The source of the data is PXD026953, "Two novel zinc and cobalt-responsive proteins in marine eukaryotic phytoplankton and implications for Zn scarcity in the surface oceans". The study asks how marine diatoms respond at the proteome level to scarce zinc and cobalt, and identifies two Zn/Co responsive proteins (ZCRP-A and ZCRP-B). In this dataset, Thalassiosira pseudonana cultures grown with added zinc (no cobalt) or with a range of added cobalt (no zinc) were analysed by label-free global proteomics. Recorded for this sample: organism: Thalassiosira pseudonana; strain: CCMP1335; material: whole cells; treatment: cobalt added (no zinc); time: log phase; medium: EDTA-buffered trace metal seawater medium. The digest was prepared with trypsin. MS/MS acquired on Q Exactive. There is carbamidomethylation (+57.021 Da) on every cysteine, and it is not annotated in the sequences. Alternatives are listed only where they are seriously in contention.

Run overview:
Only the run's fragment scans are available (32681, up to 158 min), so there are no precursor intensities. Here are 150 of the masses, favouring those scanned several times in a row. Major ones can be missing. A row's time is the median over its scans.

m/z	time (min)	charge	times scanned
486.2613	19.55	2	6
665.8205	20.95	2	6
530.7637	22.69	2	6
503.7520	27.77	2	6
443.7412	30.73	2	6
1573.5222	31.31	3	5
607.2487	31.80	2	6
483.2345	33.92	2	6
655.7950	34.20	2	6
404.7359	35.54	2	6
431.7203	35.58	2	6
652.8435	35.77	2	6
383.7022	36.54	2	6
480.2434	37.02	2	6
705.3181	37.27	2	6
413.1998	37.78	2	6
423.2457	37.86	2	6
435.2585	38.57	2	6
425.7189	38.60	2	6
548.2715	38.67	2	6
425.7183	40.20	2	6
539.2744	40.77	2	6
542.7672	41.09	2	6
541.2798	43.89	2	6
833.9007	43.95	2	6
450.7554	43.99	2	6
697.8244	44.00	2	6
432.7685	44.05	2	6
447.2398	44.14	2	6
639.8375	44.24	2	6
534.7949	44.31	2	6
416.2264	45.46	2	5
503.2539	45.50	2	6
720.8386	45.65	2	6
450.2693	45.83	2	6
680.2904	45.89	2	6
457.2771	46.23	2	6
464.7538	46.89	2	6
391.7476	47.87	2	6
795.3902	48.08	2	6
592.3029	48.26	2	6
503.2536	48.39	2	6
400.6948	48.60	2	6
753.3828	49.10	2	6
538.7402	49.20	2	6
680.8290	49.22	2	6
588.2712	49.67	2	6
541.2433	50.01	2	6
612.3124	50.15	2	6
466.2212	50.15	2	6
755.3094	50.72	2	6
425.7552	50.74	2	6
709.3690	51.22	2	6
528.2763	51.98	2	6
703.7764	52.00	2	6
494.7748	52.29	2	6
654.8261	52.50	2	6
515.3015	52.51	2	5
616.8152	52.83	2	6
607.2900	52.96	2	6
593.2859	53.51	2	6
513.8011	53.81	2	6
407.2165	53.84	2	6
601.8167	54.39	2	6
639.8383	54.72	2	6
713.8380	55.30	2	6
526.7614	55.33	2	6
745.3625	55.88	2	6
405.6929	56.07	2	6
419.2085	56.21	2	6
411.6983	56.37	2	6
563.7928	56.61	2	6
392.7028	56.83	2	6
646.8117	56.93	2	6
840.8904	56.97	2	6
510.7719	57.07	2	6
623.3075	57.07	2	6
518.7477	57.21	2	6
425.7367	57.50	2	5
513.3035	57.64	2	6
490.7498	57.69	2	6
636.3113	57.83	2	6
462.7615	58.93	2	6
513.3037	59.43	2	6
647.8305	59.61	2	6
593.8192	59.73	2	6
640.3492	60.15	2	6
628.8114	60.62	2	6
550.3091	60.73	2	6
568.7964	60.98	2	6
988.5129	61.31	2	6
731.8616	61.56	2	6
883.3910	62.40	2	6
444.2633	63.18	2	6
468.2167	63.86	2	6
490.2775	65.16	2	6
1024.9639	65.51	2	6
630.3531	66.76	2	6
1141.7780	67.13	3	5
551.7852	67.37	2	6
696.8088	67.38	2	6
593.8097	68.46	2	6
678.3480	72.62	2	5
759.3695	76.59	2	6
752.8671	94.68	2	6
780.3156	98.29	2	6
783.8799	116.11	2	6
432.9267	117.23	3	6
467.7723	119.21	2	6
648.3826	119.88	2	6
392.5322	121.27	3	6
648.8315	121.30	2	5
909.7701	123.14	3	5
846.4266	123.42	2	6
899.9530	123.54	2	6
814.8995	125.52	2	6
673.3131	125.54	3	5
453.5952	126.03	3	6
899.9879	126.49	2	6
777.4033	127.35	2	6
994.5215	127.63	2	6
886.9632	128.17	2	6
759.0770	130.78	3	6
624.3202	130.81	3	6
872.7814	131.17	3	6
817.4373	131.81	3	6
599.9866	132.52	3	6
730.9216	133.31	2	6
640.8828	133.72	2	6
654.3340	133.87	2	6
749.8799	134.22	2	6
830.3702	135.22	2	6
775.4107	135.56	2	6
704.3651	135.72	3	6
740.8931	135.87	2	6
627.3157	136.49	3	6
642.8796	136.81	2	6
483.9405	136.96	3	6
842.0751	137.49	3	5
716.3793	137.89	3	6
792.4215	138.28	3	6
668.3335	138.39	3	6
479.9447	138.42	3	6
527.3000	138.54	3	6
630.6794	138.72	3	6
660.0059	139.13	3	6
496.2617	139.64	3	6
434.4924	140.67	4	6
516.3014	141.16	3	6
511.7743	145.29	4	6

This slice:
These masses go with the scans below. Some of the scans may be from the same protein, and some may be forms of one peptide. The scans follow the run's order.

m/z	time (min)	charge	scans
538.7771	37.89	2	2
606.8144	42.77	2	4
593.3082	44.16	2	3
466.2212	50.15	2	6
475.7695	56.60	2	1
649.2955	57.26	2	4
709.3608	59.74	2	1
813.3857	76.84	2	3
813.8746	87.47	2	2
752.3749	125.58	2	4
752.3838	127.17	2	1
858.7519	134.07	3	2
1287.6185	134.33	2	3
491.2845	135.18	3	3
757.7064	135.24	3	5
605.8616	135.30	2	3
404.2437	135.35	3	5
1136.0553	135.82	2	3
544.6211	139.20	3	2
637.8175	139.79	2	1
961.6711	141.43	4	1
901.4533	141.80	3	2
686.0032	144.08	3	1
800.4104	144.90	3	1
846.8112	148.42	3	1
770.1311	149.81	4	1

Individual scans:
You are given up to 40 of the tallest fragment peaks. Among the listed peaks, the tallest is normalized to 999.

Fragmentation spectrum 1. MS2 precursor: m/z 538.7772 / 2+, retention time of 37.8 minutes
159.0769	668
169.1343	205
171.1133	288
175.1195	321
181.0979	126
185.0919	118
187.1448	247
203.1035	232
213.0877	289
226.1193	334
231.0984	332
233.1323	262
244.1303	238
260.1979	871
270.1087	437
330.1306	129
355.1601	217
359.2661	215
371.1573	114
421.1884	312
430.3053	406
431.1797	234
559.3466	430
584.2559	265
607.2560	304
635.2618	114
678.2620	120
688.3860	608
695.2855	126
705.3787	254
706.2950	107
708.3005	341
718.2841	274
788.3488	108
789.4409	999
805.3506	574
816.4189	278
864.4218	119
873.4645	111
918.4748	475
Assigned peaks: 159.0769 -> b2, 171.1133 -> int. AV, 203.1035 -> int. TE-CO, 213.0877 -> int. TE-H2O, 231.0984 -> int. TE, 260.1979 -> y2, 270.1087 -> b3-H2O, 330.1306 -> int. EEA, 359.2661 -> y3, 371.1573 -> b4-H2O, 430.3053 -> y4, 431.1797 -> int. TEEA, 559.3466 -> y5, 688.3860 -> y6, 718.2841 -> b7, 789.4409 -> y7, 918.4748 -> y8
Sequences that fit:
  GTETEEAVLK (prob. 0.99)
Likely interfering peptide: DKYCQLPTGECNK (3+), giving 244.1303 -> b2, 421.1884 -> y3, 607.2560 -> y5, 695.2855 -> b5, 708.3005 -> y6, 805.3506 -> y7

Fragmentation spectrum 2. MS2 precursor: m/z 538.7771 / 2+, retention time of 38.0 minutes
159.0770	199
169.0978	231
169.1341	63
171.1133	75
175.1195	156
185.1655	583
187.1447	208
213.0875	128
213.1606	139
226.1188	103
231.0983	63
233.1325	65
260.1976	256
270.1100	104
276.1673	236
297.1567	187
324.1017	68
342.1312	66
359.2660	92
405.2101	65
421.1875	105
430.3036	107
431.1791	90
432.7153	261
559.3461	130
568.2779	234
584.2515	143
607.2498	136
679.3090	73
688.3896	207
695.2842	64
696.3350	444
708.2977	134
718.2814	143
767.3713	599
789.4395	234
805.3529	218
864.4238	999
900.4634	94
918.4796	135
Same precursor as scan 1 and at about the same time. Recurring here: that scan's b2, y2, y3, y4, y5, y6, y7 and y8.
Assigned peaks: 159.0770 -> b2, 260.1976 -> y2, 270.1100 -> b3-H2O, 359.2660 -> y3, 430.3036 -> y4, 431.1791 -> int. TEEA, 559.3461 -> y5, 688.3896 -> y6, 789.4395 -> y7, 900.4634 -> y8-H2O, 918.4796 -> y8
Sequences that fit:
  GTETEEAVLK (prob. 0.99)

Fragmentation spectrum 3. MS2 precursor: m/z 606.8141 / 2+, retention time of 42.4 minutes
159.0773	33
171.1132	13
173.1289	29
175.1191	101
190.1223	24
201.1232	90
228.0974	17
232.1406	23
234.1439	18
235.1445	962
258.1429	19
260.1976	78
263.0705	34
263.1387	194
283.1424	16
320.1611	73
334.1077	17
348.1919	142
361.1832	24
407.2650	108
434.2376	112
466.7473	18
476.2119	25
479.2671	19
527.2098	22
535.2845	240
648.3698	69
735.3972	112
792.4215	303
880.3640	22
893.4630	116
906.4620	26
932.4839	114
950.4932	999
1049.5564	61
Assigned peaks: 159.0773 -> int. GT, 173.1289 -> int. SI-CO, 175.1191 -> y1, 201.1232 -> int. SI, 235.1445 -> a2, 258.1429 -> int. VGT, 263.1387 -> b2, 320.1611 -> b3, 434.2376 -> y4, 466.7473 -> y10-H2O²⁺, 535.2845 -> y5, 648.3698 -> y6, 735.3972 -> y7, 792.4215 -> y8, 893.4630 -> y9, 932.4839 -> y10-H2O, 950.4932 -> y10, 1049.5564 -> y11
Sequences that fit:
  YVGTGSITGTTR (prob. 0.99)

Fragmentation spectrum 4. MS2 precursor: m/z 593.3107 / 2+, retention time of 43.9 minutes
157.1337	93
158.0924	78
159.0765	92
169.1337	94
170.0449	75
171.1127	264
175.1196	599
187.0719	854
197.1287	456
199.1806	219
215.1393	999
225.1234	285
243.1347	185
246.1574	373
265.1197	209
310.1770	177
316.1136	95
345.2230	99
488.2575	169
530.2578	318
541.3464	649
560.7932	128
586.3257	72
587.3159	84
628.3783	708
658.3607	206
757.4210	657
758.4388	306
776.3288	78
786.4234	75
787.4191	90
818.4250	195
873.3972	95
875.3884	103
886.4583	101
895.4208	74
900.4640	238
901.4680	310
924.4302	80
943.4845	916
Assigned peaks: 158.0924 -> y1-NH3, 159.0765 -> int. GE-CO, 169.1337 -> int. PV-CO, 171.1127 -> int. LG, 175.1196 -> y1, 187.0719 -> int. GE, 197.1287 -> int. PV, 215.1393 -> a2, 225.1234 -> b2-H2O, 243.1347 -> b2, 246.1574 -> y2, 316.1136 -> int. GEE, 345.2230 -> y3, 541.3464 -> y5, 628.3783 -> y6, 757.4210 -> y7, 886.4583 -> y8, 943.4845 -> y9
Sequences that fit:
  ELGEESPVVAR (prob. 0.99)

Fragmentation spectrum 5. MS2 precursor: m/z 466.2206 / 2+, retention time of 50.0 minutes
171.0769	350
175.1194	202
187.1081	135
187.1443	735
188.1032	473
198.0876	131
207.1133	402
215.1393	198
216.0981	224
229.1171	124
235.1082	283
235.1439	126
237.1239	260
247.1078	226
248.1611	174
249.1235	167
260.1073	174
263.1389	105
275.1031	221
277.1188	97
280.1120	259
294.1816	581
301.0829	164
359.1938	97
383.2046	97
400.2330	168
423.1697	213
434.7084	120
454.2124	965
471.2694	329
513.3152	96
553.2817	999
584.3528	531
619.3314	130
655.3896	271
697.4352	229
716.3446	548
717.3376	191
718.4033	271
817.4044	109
Assigned peaks: 188.1032 -> a2, 198.0876 -> b2-H2O, 216.0981 -> b2, 294.1816 -> y2, 423.1697 -> int. YVC, 454.2124 -> y3, 553.2817 -> y4, 716.3446 -> y5
Sequences that fit:
  NTYVCFK (prob. 0.99)

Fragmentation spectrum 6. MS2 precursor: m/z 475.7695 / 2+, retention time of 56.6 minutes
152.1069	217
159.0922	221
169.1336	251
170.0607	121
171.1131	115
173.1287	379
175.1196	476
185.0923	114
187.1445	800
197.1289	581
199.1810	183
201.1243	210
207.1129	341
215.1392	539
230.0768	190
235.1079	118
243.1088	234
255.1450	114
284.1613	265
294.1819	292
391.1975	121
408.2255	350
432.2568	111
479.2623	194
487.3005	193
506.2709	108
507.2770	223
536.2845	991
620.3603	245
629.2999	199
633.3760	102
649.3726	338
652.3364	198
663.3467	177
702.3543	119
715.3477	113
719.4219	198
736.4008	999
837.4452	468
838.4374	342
Assigned peaks: 171.1131 -> int. LG, 173.1287 -> int. SL-CO, 187.1445 -> a2, 197.1289 -> b2-H2O, 201.1243 -> int. SL, 215.1392 -> b2, 243.1088 -> int. GAN, 284.1613 -> b3-H2O, 294.1819 -> y2, 391.1975 -> y3-NH3, 408.2255 -> y3, 479.2623 -> y4, 536.2845 -> y5, 649.3726 -> y6, 736.4008 -> y7, 837.4452 -> y8
Sequences that fit:
  LTSLGANFK (prob. 0.99)

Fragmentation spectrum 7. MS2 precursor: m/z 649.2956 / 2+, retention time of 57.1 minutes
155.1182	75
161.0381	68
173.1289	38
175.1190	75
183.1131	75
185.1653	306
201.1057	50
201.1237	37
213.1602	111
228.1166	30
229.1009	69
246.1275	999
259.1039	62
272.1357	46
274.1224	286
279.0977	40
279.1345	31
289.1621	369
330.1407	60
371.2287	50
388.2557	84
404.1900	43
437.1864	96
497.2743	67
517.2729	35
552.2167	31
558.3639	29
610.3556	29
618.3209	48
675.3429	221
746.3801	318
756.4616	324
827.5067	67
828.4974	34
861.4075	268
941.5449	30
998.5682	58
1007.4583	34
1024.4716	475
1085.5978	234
Assigned peaks: 175.1190 -> y1, 246.1275 -> a2, 272.1357 -> y2-NH3, 274.1224 -> b2, 279.0977 -> int. YD, 289.1621 -> y2, 404.1900 -> y3, 437.1864 -> b3, 517.2729 -> y4, 552.2167 -> b4, 618.3209 -> y5, 675.3429 -> y6, 746.3801 -> y7, 861.4075 -> y8, 1024.4716 -> y9
Sequences that fit:
  CLYDAGTLDNR (prob. 0.99)

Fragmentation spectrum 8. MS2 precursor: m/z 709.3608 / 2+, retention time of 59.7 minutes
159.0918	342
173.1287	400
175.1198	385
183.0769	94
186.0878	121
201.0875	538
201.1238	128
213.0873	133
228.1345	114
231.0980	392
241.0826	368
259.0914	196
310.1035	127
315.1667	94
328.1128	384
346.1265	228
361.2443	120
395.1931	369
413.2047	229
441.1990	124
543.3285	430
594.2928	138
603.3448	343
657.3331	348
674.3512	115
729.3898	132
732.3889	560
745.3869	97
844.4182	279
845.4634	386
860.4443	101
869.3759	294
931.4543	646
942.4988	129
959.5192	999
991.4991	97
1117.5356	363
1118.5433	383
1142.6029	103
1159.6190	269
Assigned peaks: 173.1287 -> int. SI-CO, 201.1238 -> int. SI, 228.1345 -> int. IN, 231.0980 -> a2, 241.0826 -> b2-H2O, 259.0914 -> b2, 315.1667 -> int. SIN, 328.1128 -> b3-H2O, 346.1265 -> b3, 361.2443 -> y3, 441.1990 -> b4-H2O, 603.3448 -> y5, 732.3889 -> y6, 845.4634 -> y7, 942.4988 -> y8-NH3, 959.5192 -> y8, 1142.6029 -> y10-NH3, 1159.6190 -> y10
Sequences that fit:
  EESINLENQTLK (prob. 0.99)

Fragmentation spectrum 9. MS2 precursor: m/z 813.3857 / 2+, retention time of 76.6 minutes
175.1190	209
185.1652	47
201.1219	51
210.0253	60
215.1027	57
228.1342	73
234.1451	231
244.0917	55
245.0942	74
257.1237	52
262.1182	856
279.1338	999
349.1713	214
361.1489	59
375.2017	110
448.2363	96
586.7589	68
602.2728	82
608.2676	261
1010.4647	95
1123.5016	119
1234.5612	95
Assigned peaks: 201.1219 -> int. SL, 215.1027 -> int. VD, 228.1342 -> int. NL, 234.1451 -> y2, 245.0942 -> b2-NH3, 262.1182 -> b2, 349.1713 -> y3, 375.2017 -> b3, 448.2363 -> y4, 608.2676 -> y5, 1123.5016 -> y10
Sequences that fit:
  FNLQNSNSLCVDSK (prob. 0.99)

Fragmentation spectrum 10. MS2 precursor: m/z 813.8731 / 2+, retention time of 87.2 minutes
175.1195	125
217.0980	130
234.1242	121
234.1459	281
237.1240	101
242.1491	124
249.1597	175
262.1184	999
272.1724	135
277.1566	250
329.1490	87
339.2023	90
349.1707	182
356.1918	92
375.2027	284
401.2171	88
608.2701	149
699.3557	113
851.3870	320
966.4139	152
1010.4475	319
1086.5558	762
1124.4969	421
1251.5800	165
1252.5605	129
Against scan 9, the neutral mass is about 0.97 Da heavier. The peaks in common include scan 9's b2, b3, y2, y3 and y5. Moved by the same mass: that scan's y10 to 1124.4969.
Assigned peaks: 234.1242 -> a2, 234.1459 -> y2, 242.1491 -> int. LQ, 262.1184 -> b2, 349.1707 -> y3, 356.1918 -> int. NLQ, 375.2027 -> b3, 608.2701 -> y5, 1010.4475 -> y9, 1124.4969 -> y10, 1252.5605 -> y11
Sequences that fit:
  FNLQNSN[Deamidated]SLCVDSK (prob. 0.90)

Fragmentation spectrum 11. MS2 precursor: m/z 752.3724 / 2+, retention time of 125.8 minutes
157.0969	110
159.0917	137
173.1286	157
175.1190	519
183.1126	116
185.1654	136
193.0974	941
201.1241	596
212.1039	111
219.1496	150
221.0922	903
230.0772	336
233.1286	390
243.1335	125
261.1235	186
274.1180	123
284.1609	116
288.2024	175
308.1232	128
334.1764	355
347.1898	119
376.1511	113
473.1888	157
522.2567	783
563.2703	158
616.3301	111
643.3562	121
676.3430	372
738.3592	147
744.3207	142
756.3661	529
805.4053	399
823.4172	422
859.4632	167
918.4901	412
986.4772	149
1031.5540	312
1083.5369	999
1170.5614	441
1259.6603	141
Assigned peaks: 175.1190 -> y1, 288.2024 -> y2, 473.1888 -> b4, 805.4053 -> y7, 918.4901 -> y8
Sequences that fit:
  DDLEIISISDDLR (prob. 0.90)

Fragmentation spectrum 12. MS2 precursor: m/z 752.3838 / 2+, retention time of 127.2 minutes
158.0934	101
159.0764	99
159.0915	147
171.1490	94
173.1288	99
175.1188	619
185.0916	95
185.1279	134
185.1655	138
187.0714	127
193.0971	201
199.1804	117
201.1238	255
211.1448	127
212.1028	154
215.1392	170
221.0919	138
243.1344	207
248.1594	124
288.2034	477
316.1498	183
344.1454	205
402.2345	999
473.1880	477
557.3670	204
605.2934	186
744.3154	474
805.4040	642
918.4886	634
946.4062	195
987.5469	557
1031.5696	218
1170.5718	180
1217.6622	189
Same precursor as scan 11. The peaks in common include scan 11's b4, y1, y2, y7 and y8.
Assigned peaks: 158.0934 -> y1-NH3, 173.1288 -> int. IS-CO, 175.1188 -> y1, 201.1238 -> int. IS, 215.1392 -> int. LE-CO, 243.1344 -> int. LE, 288.2034 -> y2, 316.1498 -> a3, 344.1454 -> b3, 473.1880 -> b4, 605.2934 -> y5, 805.4040 -> y7, 918.4886 -> y8, 1031.5696 -> y9
Sequences that fit:
  DDLEIISISDDLR (prob. 0.99)

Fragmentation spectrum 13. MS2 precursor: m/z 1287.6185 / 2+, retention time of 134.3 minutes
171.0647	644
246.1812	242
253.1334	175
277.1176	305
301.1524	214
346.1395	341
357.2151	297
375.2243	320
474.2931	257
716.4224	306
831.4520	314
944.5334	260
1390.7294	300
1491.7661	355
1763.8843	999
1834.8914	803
Assigned peaks: 246.1812 -> y2, 277.1176 -> b2, 301.1524 -> int. SVN, 346.1395 -> b3-H2O, 357.2151 -> y3-H2O, 375.2243 -> y3, 474.2931 -> y4, 716.4224 -> y6, 831.4520 -> y7, 944.5334 -> y8, 1390.7294 -> y12, 1491.7661 -> y13, 1763.8843 -> y16, 1834.8914 -> y17
Sequences that fit:
  FESVNYAGTNTNNFALDELVEVK (prob. 0.99)

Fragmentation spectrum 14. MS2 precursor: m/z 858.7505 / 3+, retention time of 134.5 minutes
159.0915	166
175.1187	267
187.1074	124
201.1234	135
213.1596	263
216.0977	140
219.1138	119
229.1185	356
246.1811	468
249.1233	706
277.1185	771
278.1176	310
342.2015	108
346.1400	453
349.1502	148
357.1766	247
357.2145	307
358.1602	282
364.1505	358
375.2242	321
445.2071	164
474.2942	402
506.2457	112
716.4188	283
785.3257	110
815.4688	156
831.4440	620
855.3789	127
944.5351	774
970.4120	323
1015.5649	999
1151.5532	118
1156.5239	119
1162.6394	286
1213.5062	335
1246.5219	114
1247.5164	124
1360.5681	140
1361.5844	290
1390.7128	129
Same neutral mass as scan 13, in a different charge state and at about the same time. Shared peaks include that scan's b2, y2, y3, y4, y6, y7, y8 and y12.
Assigned peaks: 187.1074 -> int. SV, 201.1234 -> int. LD-CO, 213.1596 -> int. LV, 216.0977 -> int. TN, 219.1138 -> int. FA, 229.1185 -> int. LD, 246.1811 -> y2, 249.1233 -> a2, 277.1185 -> b2, 342.2015 -> int. ELV, 346.1400 -> b3-H2O, 349.1502 -> int. NYA, 357.2145 -> y3-H2O, 358.1602 -> int. LDE, 364.1505 -> b3, 375.2242 -> y3, 445.2071 -> b4-H2O, 474.2942 -> y4, 716.4188 -> y6, 831.4440 -> y7, 944.5351 -> y8, 1015.5649 -> y9, 1162.6394 -> y10, 1390.7128 -> y12
Sequences that fit:
  FESVNYAGTNTNNFALDELVEVK (prob. 0.99)

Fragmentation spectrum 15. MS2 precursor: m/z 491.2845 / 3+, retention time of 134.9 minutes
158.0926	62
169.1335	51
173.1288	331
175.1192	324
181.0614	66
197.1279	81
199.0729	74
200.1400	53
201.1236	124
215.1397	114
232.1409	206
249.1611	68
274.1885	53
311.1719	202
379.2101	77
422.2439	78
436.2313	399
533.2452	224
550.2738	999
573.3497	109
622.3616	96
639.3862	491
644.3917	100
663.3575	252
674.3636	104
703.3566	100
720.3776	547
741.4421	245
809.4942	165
Assigned peaks: 158.0926 -> y1-NH3, 169.1335 -> int. PV-CO, 173.1288 -> a2, 175.1192 -> y1, 197.1279 -> int. PV, 201.1236 -> b2, 232.1409 -> y2, 311.1719 -> int. PVN, 379.2101 -> y3, 436.2313 -> y4, 533.2452 -> y5-NH3, 550.2738 -> y5, 622.3616 -> b6-NH3, 639.3862 -> b6, 663.3575 -> y6, 703.3566 -> y7-NH3, 720.3776 -> y7, 809.4942 -> b8
Sequences that fit:
  SLKPVNIGINGFGR (prob. 0.99)

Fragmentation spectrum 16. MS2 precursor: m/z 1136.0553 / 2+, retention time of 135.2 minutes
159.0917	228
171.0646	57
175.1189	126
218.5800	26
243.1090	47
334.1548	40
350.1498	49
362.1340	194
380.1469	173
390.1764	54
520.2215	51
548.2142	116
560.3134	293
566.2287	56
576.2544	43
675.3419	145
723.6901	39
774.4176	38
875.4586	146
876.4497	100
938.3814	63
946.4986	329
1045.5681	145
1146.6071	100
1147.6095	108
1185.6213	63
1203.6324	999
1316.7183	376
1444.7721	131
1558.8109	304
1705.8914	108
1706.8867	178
Assigned peaks: 159.0917 -> imm(W), 175.1189 -> y1, 243.1090 -> int. NQ, 334.1548 -> int. WF, 350.1498 -> int. YW, 362.1340 -> b3-H2O, 380.1469 -> b3, 390.1764 -> int. FNQ, 548.2142 -> b4-H2O, 560.3134 -> y5, 566.2287 -> b4, 576.2544 -> int. WFNQ, 675.3419 -> y6, 774.4176 -> y7, 875.4586 -> y8, 938.3814 -> b7-NH3, 946.4986 -> y9, 1045.5681 -> y10, 1146.6071 -> y11, 1147.6095 -> y11 isotope, 1185.6213 -> y12-H2O, 1203.6324 -> y12, 1316.7183 -> y13, 1444.7721 -> y14, 1558.8109 -> y15, 1705.8914 -> y16, 1706.8867 -> y16 isotope
Sequences that fit:
  ESYWFNQIGTVATVDQSGIR (prob. 0.99)

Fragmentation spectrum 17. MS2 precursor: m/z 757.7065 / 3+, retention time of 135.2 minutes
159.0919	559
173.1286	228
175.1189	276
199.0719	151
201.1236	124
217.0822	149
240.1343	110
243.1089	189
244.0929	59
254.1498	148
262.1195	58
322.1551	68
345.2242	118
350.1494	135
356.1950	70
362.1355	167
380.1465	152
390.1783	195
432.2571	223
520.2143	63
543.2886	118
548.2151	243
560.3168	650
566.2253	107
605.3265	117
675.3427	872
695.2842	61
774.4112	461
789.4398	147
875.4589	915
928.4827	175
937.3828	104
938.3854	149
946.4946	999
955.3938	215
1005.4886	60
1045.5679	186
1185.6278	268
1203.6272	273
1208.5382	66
The same neutral mass as scan 16, at another charge and at about the same time. Recurring here: scan 16's y1, y5, y6, y7, y8, y9, y10 and y12.
Assigned peaks: 159.0919 -> imm(W), 173.1286 -> int. TV-CO, 175.1189 -> y1, 199.0719 -> b2-H2O, 201.1236 -> int. TV, 217.0822 -> b2, 243.1089 -> int. NQ, 244.0929 -> int. DQ, 262.1195 -> int. FN, 322.1551 -> int. YW-CO, 345.2242 -> y3, 350.1494 -> int. YW, 356.1950 -> int. NQI, 362.1355 -> b3-H2O, 380.1465 -> b3, 390.1783 -> int. FNQ, 432.2571 -> y4, 543.2886 -> y5-NH3, 548.2151 -> b4-H2O, 560.3168 -> y5, 566.2253 -> b4, 675.3427 -> y6, 695.2842 -> b5-H2O, 774.4112 -> y7, 875.4589 -> y8, 928.4827 -> y9-H2O, 937.3828 -> b7-H2O, 946.4946 -> y9, 955.3938 -> b7, 1045.5679 -> y10, 1185.6278 -> y12-H2O, 1203.6272 -> y12, 1208.5382 -> b10-H2O
Sequences that fit:
  ESYWFNQIGTVATVDQSGIR (prob. 0.99)

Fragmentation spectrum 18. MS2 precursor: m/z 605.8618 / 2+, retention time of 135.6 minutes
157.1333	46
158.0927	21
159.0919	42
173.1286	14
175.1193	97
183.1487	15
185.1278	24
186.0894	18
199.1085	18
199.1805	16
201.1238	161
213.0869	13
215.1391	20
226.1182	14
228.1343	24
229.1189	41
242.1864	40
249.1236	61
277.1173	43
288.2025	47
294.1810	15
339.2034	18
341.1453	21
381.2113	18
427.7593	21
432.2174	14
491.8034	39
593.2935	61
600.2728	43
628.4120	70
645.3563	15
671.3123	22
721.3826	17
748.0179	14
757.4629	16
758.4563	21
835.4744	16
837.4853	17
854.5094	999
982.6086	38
Assigned peaks: 158.0927 -> y1-NH3, 175.1193 -> y1, 201.1238 -> a2, 228.1343 -> int. NL, 229.1189 -> b2, 242.1864 -> int. LK, 288.2025 -> y2, 339.2034 -> b3-H2O, 341.1453 -> int. PEN, 427.7593 -> y7²⁺, 491.8034 -> y8²⁺, 628.4120 -> y5, 757.4629 -> y6, 837.4853 -> y7-NH3, 854.5094 -> y7, 982.6086 -> y8
Sequences that fit:
  DLKPENLLLR (prob. 0.98)

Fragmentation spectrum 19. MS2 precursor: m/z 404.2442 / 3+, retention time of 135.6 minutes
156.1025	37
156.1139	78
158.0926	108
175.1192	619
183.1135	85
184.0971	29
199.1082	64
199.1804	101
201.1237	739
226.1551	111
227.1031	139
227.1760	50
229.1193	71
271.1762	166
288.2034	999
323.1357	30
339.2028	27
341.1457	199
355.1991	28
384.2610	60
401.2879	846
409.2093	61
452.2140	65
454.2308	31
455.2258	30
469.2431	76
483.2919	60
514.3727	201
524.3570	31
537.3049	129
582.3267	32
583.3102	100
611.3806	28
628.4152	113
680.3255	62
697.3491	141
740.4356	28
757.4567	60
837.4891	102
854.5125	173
The same neutral mass as scan 18, at another charge and at about the same time. The peaks in common include that scan's b2, y1, y2, y5, y6 and y7.
Assigned peaks: 158.0926 -> y1-NH3, 175.1192 -> y1, 199.1082 -> int. PE-CO, 199.1804 -> int. LL-CO, 201.1237 -> a2, 226.1551 -> int. KP, 227.1031 -> int. PE, 227.1760 -> int. LL, 229.1193 -> b2, 271.1762 -> y2-NH3, 288.2034 -> y2, 323.1357 -> int. PEN-H2O, 339.2028 -> b3-H2O, 341.1457 -> int. PEN, 355.1991 -> int. KPE, 384.2610 -> y3-NH3, 401.2879 -> y3, 454.2308 -> int. PENL, 469.2431 -> int. KPEN, 483.2919 -> y8-NH3²⁺, 514.3727 -> y4, 583.3102 -> b5, 628.4152 -> y5, 680.3255 -> b6-NH3, 697.3491 -> b6, 740.4356 -> y6-NH3, 757.4567 -> y6, 837.4891 -> y7-NH3, 854.5125 -> y7
Sequences that fit:
  DLKPENLLLR (prob. 0.98)

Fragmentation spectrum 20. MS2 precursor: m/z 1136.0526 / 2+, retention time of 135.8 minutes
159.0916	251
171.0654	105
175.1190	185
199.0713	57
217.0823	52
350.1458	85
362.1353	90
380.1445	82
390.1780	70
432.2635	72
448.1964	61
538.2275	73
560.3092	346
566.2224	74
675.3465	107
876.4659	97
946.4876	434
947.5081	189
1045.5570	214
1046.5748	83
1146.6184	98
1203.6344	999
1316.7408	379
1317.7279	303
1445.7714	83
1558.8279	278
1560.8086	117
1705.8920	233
Same precursor as scan 16. Recurring here: that scan's y6, y9, y10, y11, y12, y13, y15 and y16.
Assigned peaks: 159.0916 -> imm(W), 175.1190 -> y1, 199.0713 -> b2-H2O, 217.0823 -> b2, 362.1353 -> b3-H2O, 380.1445 -> b3, 390.1780 -> int. FNQ, 432.2635 -> y4, 448.1964 -> int. WFN, 538.2275 -> a4, 560.3092 -> y5, 566.2224 -> b4, 675.3465 -> y6, 946.4876 -> y9, 1045.5570 -> y10, 1146.6184 -> y11, 1203.6344 -> y12, 1316.7408 -> y13, 1558.8279 -> y15, 1705.8920 -> y16
Sequences that fit:
  ESYWFNQIGTVATVDQSGIR (prob. 0.99)

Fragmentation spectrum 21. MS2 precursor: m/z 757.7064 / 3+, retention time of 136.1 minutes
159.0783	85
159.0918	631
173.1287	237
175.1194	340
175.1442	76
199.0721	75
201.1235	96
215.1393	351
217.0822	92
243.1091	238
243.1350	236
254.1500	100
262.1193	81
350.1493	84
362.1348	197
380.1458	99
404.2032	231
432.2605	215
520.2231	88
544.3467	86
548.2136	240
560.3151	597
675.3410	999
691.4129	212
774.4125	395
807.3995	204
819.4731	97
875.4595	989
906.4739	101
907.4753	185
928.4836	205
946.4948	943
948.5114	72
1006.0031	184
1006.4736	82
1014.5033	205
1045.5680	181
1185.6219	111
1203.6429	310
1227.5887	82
Same precursor as scan 17. The peaks in common include that scan's y4, y5, y6, y7, y8, y9, y10 and y12.
Assigned peaks: 159.0783 -> int. GT, 159.0918 -> imm(W), 173.1287 -> int. TV-CO, 175.1194 -> y1, 199.0721 -> b2-H2O, 201.1235 -> int. TV, 217.0822 -> b2, 243.1091 -> int. NQ, 262.1193 -> int. FN, 350.1493 -> int. YW, 362.1348 -> b3-H2O, 380.1458 -> b3, 432.2605 -> y4, 548.2136 -> b4-H2O, 560.3151 -> y5, 675.3410 -> y6, 774.4125 -> y7, 875.4595 -> y8, 928.4836 -> y9-H2O, 946.4948 -> y9, 1045.5680 -> y10, 1185.6219 -> y12-H2O, 1203.6429 -> y12
Sequences that fit:
  ESYWFNQIGTVATVDQSGIR (prob. 0.99)

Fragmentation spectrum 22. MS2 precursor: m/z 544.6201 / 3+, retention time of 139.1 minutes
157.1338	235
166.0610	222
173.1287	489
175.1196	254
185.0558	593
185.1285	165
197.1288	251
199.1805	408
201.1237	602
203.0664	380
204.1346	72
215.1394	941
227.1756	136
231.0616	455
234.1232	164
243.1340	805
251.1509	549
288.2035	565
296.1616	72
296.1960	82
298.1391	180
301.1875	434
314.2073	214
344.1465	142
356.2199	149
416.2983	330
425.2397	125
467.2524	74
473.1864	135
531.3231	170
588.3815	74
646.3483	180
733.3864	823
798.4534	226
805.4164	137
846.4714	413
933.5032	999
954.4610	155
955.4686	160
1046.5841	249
Compared with scan 12, this peptide measures about 128.09 Da heavier. Recurring here: scan 12's b3 and b4. Moved by the same mass: scan 12's y2 to 416.2983 (y3 here), y5 to 733.3864 (y6 here), y7 to 933.5032 (y8 here), y8 to 1046.5841 (y9 here).
Assigned peaks: 203.0664 -> a2, 231.0616 -> b2, 296.1960 -> int. IIS-H2O, 314.2073 -> int. IIS, 344.1465 -> b3, 356.2199 -> int. LEI, 416.2983 -> y3, 467.2524 -> y8²⁺, 473.1864 -> b4, 531.3231 -> y4, 646.3483 -> y5, 733.3864 -> y6, 846.4714 -> y7, 933.5032 -> y8, 1046.5841 -> y9
Sequences that fit:
  DDLEIISISDDLRK (prob. 0.99)

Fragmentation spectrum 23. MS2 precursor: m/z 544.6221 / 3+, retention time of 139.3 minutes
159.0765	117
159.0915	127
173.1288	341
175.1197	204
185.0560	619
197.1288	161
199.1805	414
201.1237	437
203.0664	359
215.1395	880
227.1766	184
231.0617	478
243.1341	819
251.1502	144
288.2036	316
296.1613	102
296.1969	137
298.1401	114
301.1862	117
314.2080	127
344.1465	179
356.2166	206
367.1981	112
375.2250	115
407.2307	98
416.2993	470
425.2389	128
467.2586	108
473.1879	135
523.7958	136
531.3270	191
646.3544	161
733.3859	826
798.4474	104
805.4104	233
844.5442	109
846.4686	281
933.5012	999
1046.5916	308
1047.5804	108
The same precursor as scan 22 and at about the same time. Recurring here: that scan's y3, y4, y5, y6, y7, y8, y8²⁺ and y9.
Assigned peaks: 173.1288 -> int. IS-CO, 199.1805 -> int. II-CO, 201.1237 -> int. IS, 203.0664 -> a2, 215.1395 -> int. LE-CO, 227.1766 -> int. II, 231.0617 -> b2, 243.1341 -> int. LE, 296.1969 -> int. IIS-H2O, 314.2080 -> int. IIS, 344.1465 -> b3, 356.2166 -> int. LEI, 367.1981 -> y6²⁺, 416.2993 -> y3, 467.2586 -> y8²⁺, 473.1879 -> b4, 523.7958 -> y9²⁺, 531.3270 -> y4, 646.3544 -> y5, 733.3859 -> y6, 846.4686 -> y7, 933.5012 -> y8, 1046.5916 -> y9
Sequences that fit:
  DDLEIISISDDLRK (prob. 0.99)

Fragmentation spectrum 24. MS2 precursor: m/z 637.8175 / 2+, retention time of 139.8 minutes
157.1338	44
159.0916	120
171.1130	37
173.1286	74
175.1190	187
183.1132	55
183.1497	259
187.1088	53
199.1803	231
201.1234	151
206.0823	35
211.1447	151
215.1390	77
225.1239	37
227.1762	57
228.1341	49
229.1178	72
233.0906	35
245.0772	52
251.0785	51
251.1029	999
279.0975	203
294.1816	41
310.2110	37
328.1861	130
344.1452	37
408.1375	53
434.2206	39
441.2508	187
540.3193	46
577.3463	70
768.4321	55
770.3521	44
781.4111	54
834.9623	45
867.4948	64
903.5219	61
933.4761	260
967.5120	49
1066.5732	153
Assigned peaks: 251.1029 -> a2, 279.0975 -> b2, 294.1816 -> y2, 328.1861 -> int. VDI, 344.1452 -> int. EVD, 408.1375 -> b3, 441.2508 -> y3, 540.3193 -> y4, 768.4321 -> y6, 867.4948 -> y7
Sequences that fit:
  DYEVDIVFFK (prob. 0.99)

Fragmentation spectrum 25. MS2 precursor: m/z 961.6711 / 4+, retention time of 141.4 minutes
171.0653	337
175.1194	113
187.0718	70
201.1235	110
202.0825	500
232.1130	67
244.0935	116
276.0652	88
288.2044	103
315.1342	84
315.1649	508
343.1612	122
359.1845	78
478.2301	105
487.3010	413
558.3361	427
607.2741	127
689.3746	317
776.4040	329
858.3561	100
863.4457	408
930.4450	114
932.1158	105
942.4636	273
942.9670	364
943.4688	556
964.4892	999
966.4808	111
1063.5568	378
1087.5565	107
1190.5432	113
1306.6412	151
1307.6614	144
Assigned peaks: 175.1194 -> y1, 187.0718 -> int. AD, 201.1235 -> int. VT, 202.0825 -> b2, 244.0935 -> int. NE, 276.0652 -> int. DC, 288.2044 -> y2, 315.1649 -> b3, 343.1612 -> int. VNE, 478.2301 -> b4, 487.3010 -> y4, 558.3361 -> y5, 607.2741 -> b5, 689.3746 -> y6, 776.4040 -> y7, 863.4457 -> y8, 964.4892 -> y9, 1063.5568 -> y10, 1306.6412 -> y12
Sequences that fit:
  SNLYEYGQYNGVADASDCAEACVNEVTSSMAAQLR (prob. 0.90)

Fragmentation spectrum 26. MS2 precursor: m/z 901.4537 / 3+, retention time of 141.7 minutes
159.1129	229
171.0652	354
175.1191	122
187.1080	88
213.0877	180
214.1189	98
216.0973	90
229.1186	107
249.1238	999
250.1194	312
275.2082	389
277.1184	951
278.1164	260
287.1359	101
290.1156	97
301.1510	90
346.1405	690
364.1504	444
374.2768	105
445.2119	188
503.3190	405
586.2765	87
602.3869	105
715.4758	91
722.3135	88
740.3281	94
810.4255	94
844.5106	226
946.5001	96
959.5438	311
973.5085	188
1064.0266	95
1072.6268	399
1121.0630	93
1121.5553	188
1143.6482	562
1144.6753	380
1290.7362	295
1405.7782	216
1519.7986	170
Compared with scan 14, the neutral mass is about 128.11 Da heavier. Shared peaks include that scan's b2 and b3. Shifted by that mass: scan 14's y6 to 844.5106 (y7 here), y7 to 959.5438 (y8 here), y8 to 1072.6268 (y9 here), y10 to 1290.7362 (y11 here).
Assigned peaks: 159.1129 -> int. SV-CO, 187.1080 -> int. SV, 214.1189 -> int. VN, 216.0973 -> int. TN, 229.1186 -> int. LD, 249.1238 -> a2, 250.1194 -> int. NY-CO, 275.2082 -> y2, 277.1184 -> b2, 278.1164 -> int. NY, 301.1510 -> int. SVN, 346.1405 -> b3-H2O, 364.1504 -> b3, 374.2768 -> y3, 445.2119 -> b4-H2O, 503.3190 -> y4, 602.3869 -> y5, 715.4758 -> y6, 722.3135 -> b6-H2O, 740.3281 -> b6, 844.5106 -> y7, 946.5001 -> y17²⁺, 959.5438 -> y8, 973.5085 -> y18-NH3²⁺, 1072.6268 -> y9, 1290.7362 -> y11
Sequences that fit:
  FESVNYAGTNTNNFALDELVEVKK (prob. 0.99)

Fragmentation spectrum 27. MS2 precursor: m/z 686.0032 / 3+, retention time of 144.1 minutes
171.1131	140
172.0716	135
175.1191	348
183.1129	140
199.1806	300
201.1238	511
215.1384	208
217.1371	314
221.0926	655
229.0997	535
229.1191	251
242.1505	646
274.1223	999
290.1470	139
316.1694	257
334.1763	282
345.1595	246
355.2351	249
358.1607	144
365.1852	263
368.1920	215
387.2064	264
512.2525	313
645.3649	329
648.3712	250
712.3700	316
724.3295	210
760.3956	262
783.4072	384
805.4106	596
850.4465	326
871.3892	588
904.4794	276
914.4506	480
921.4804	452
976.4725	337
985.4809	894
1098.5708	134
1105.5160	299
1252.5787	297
Assigned peaks: 221.0926 -> b2, 316.1694 -> b3-H2O, 334.1763 -> b3, 645.3649 -> y6, 760.3956 -> y7, 976.4725 -> y9, 1105.5160 -> y10, 1252.5787 -> y11
Sequences that fit:
  YGLIDIEFETDDGRPTSK (prob. 0.90)

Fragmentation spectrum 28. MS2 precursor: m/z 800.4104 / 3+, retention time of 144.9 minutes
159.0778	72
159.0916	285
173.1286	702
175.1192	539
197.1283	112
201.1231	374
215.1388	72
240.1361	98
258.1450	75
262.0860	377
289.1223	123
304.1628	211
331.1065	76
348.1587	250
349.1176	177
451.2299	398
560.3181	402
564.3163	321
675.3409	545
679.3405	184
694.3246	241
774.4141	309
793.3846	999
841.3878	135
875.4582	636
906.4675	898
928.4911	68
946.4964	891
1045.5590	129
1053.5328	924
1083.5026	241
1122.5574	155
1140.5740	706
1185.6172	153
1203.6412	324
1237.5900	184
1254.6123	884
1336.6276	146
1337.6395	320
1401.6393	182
Compared with scan 17, this peptide measures about 128.11 Da heavier. Shared peaks include scan 17's y1, y5, y6, y7, y8, y9, y10 and y12. Moved by the same mass: scan 17's b4 to 694.3246 (b5 here), b7 to 1083.5026 (b8 here).
Assigned peaks: 159.0916 -> imm(W), 175.1192 -> y1, 240.1361 -> b2-H2O, 258.1450 -> b2, 560.3181 -> y5, 675.3409 -> y6, 694.3246 -> b5, 774.4141 -> y7, 841.3878 -> b6, 875.4582 -> y8, 928.4911 -> y9-H2O, 946.4964 -> y9, 1045.5590 -> y10, 1083.5026 -> b8, 1185.6172 -> y12-H2O, 1203.6412 -> y12, 1336.6276 -> b11-H2O, 1337.6395 -> b11-NH3
Sequences that fit:
  KESYWFNQIGTVATVDQSGIR (prob. 0.90)

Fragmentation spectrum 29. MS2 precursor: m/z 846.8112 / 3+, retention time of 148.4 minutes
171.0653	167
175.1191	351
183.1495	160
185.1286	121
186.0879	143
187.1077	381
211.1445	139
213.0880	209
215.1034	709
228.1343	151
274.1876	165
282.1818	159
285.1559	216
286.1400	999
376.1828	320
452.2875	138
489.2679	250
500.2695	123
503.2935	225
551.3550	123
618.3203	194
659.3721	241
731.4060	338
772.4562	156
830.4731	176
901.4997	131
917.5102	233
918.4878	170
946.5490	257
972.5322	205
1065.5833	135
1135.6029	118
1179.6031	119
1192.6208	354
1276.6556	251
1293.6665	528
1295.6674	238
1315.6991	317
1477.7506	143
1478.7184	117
Assigned peaks: 175.1191 -> y1, 282.1818 -> int. PLA, 452.2875 -> b5, 503.2935 -> y4, 551.3550 -> int. PLALGV, 618.3203 -> y5, 731.4060 -> y6, 830.4731 -> y7, 917.5102 -> y8, 1179.6031 -> y10, 1276.6556 -> y11
Sequences that fit:
  AVPLALGVLNISNPDFSVIDQLSR (prob. 0.90)

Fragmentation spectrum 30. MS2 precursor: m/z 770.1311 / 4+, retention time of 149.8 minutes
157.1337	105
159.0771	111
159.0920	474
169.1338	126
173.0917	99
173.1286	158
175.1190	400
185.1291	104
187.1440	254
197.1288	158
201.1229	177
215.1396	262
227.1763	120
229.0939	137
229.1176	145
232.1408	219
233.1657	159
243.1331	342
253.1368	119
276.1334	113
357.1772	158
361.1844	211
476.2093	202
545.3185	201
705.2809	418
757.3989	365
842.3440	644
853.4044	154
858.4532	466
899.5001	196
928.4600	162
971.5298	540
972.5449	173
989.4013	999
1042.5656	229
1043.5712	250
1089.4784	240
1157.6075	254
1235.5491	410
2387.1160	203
Assigned peaks: 157.1337 -> int. LA-CO, 175.1190 -> y1, 185.1291 -> int. LA, 187.1440 -> int. TL-CO, 197.1288 -> int. TL-H2O, 215.1396 -> int. TL, 229.0939 -> int. NN, 232.1408 -> y2, 243.1331 -> int. LE, 276.1334 -> b3, 357.1772 -> int. NLE, 361.1844 -> y3, 476.2093 -> y4, 545.3185 -> b5, 705.2809 -> y6, 757.3989 -> b7, 842.3440 -> y7, 858.4532 -> b8, 971.5298 -> b9, 989.4013 -> y8, 1042.5656 -> b10, 1043.5712 -> b10 isotope, 1157.6075 -> b11, 1235.5491 -> y10
Sequences that fit:
  GAFLRPDTLADTNNLELFVFHNDDEGR selected as M+1 (prob. 0.75)
  GAFLRPDTLADTNN[Deamidated]LELFVFHNDDEGR (prob. 0.10)

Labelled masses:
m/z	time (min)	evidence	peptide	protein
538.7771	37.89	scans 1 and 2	GTETEEAVLK	guanylate kinase (B8BXT9)
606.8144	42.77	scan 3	YVGTGSITGTTR	WSC domain-containing protein (B8C6H5)
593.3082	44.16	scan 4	ELGEESPVVAR	Probable bifunctional purine synthesis protein (B8C300)
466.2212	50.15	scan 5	NTYVCFK	WSC domain-containing protein (B8C6H5)
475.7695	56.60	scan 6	LTSLGANFK	MLK1
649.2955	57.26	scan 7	CLYDAGTLDNR	WSC domain-containing protein (B8C6H5)
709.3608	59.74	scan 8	EESINLENQTLK	CS domain-containing protein (B8BTJ6)
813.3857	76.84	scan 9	FNLQNSNSLCVDSK	WSC domain-containing protein (B8C6H5)
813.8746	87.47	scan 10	FNLQNSN[Deamidated]SLCVDSK	WSC domain-containing protein (B8C6H5)
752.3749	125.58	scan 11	DDLEIISISDDLR	AGPR
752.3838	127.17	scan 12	DDLEIISISDDLR	AGPR
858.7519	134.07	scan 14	FESVNYAGTNTNNFALDELVEVK	psaE
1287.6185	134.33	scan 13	FESVNYAGTNTNNFALDELVEVK	psaE
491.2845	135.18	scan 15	SLKPVNIGINGFGR	glyceraldehyde-3-phosphate dehydrogenase (phosphorylating) (B8C246)
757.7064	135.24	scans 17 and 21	ESYWFNQIGTVATVDQSGIR	psaE
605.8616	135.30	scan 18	DLKPENLLLR	MLK1
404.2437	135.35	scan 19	DLKPENLLLR	MLK1
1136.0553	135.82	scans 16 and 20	ESYWFNQIGTVATVDQSGIR	psaE
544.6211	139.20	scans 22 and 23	DDLEIISISDDLRK	AGPR
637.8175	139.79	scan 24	DYEVDIVFFK	CS domain-containing protein (B8BTJ6)
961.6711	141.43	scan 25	SNLYEYGQYNGVADASDCAEACVNEVTSSMAAQLR	WSC domain-containing protein (B8C6H5)
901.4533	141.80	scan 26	FESVNYAGTNTNNFALDELVEVKK	psaE
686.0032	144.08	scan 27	YGLIDIEFETDDGRPTSK	The actin binding protein cofilin-like protein (B8C0E9)
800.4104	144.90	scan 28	KESYWFNQIGTVATVDQSGIR	psaE
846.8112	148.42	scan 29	AVPLALGVLNISNPDFSVIDQLSR	RPN1
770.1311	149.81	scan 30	GAFLRPDTLADTNNLELFVFHNDDEGR selected as M+1 (uncertain)	AGPR

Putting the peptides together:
- Scans 3, 5, 7, 9, 10 and 25: 5 peptides of WSC domain-containing protein (THAPSDRAFT_23684, B8C6H5, Thalassiosira pseudonana). These scans cover residues 54-102, 115-125, 139-150 and 152-158 of its 176 residues.
- Scans 6, 18 and 19: 2 peptides of non-specific serine/threonine protein kinase (MLK1, B8C8L4, Thalassiosira pseudonana). These scans cover residues 157-166 and 333-341 of its 344 residues.
- Scans 8 and 24: 2 peptides of CS domain-containing protein (THAPSDRAFT_2160, B8BTJ6, Thalassiosira pseudonana). These scans cover residues 29-40 and 49-58 of its 210 residues.
- Scans 11, 12, 22, 23 and 30: 3 peptides of N-acetyl-gamma-glutamyl-phosphate reductase, urea cycle (AGPR, B8BUF7, Thalassiosira pseudonana). These scans cover residues 65-78 and 297-323 of its 357 residues.
- Scans 13, 14, 16, 17, 20, 21, 26 and 28: 4 peptides of Subunit IV of photosystem I (psaE, A0A8F0WFC9, Thalassiosira pseudonana). These scans cover residues 13-33 and 40-63 of its 67 residues.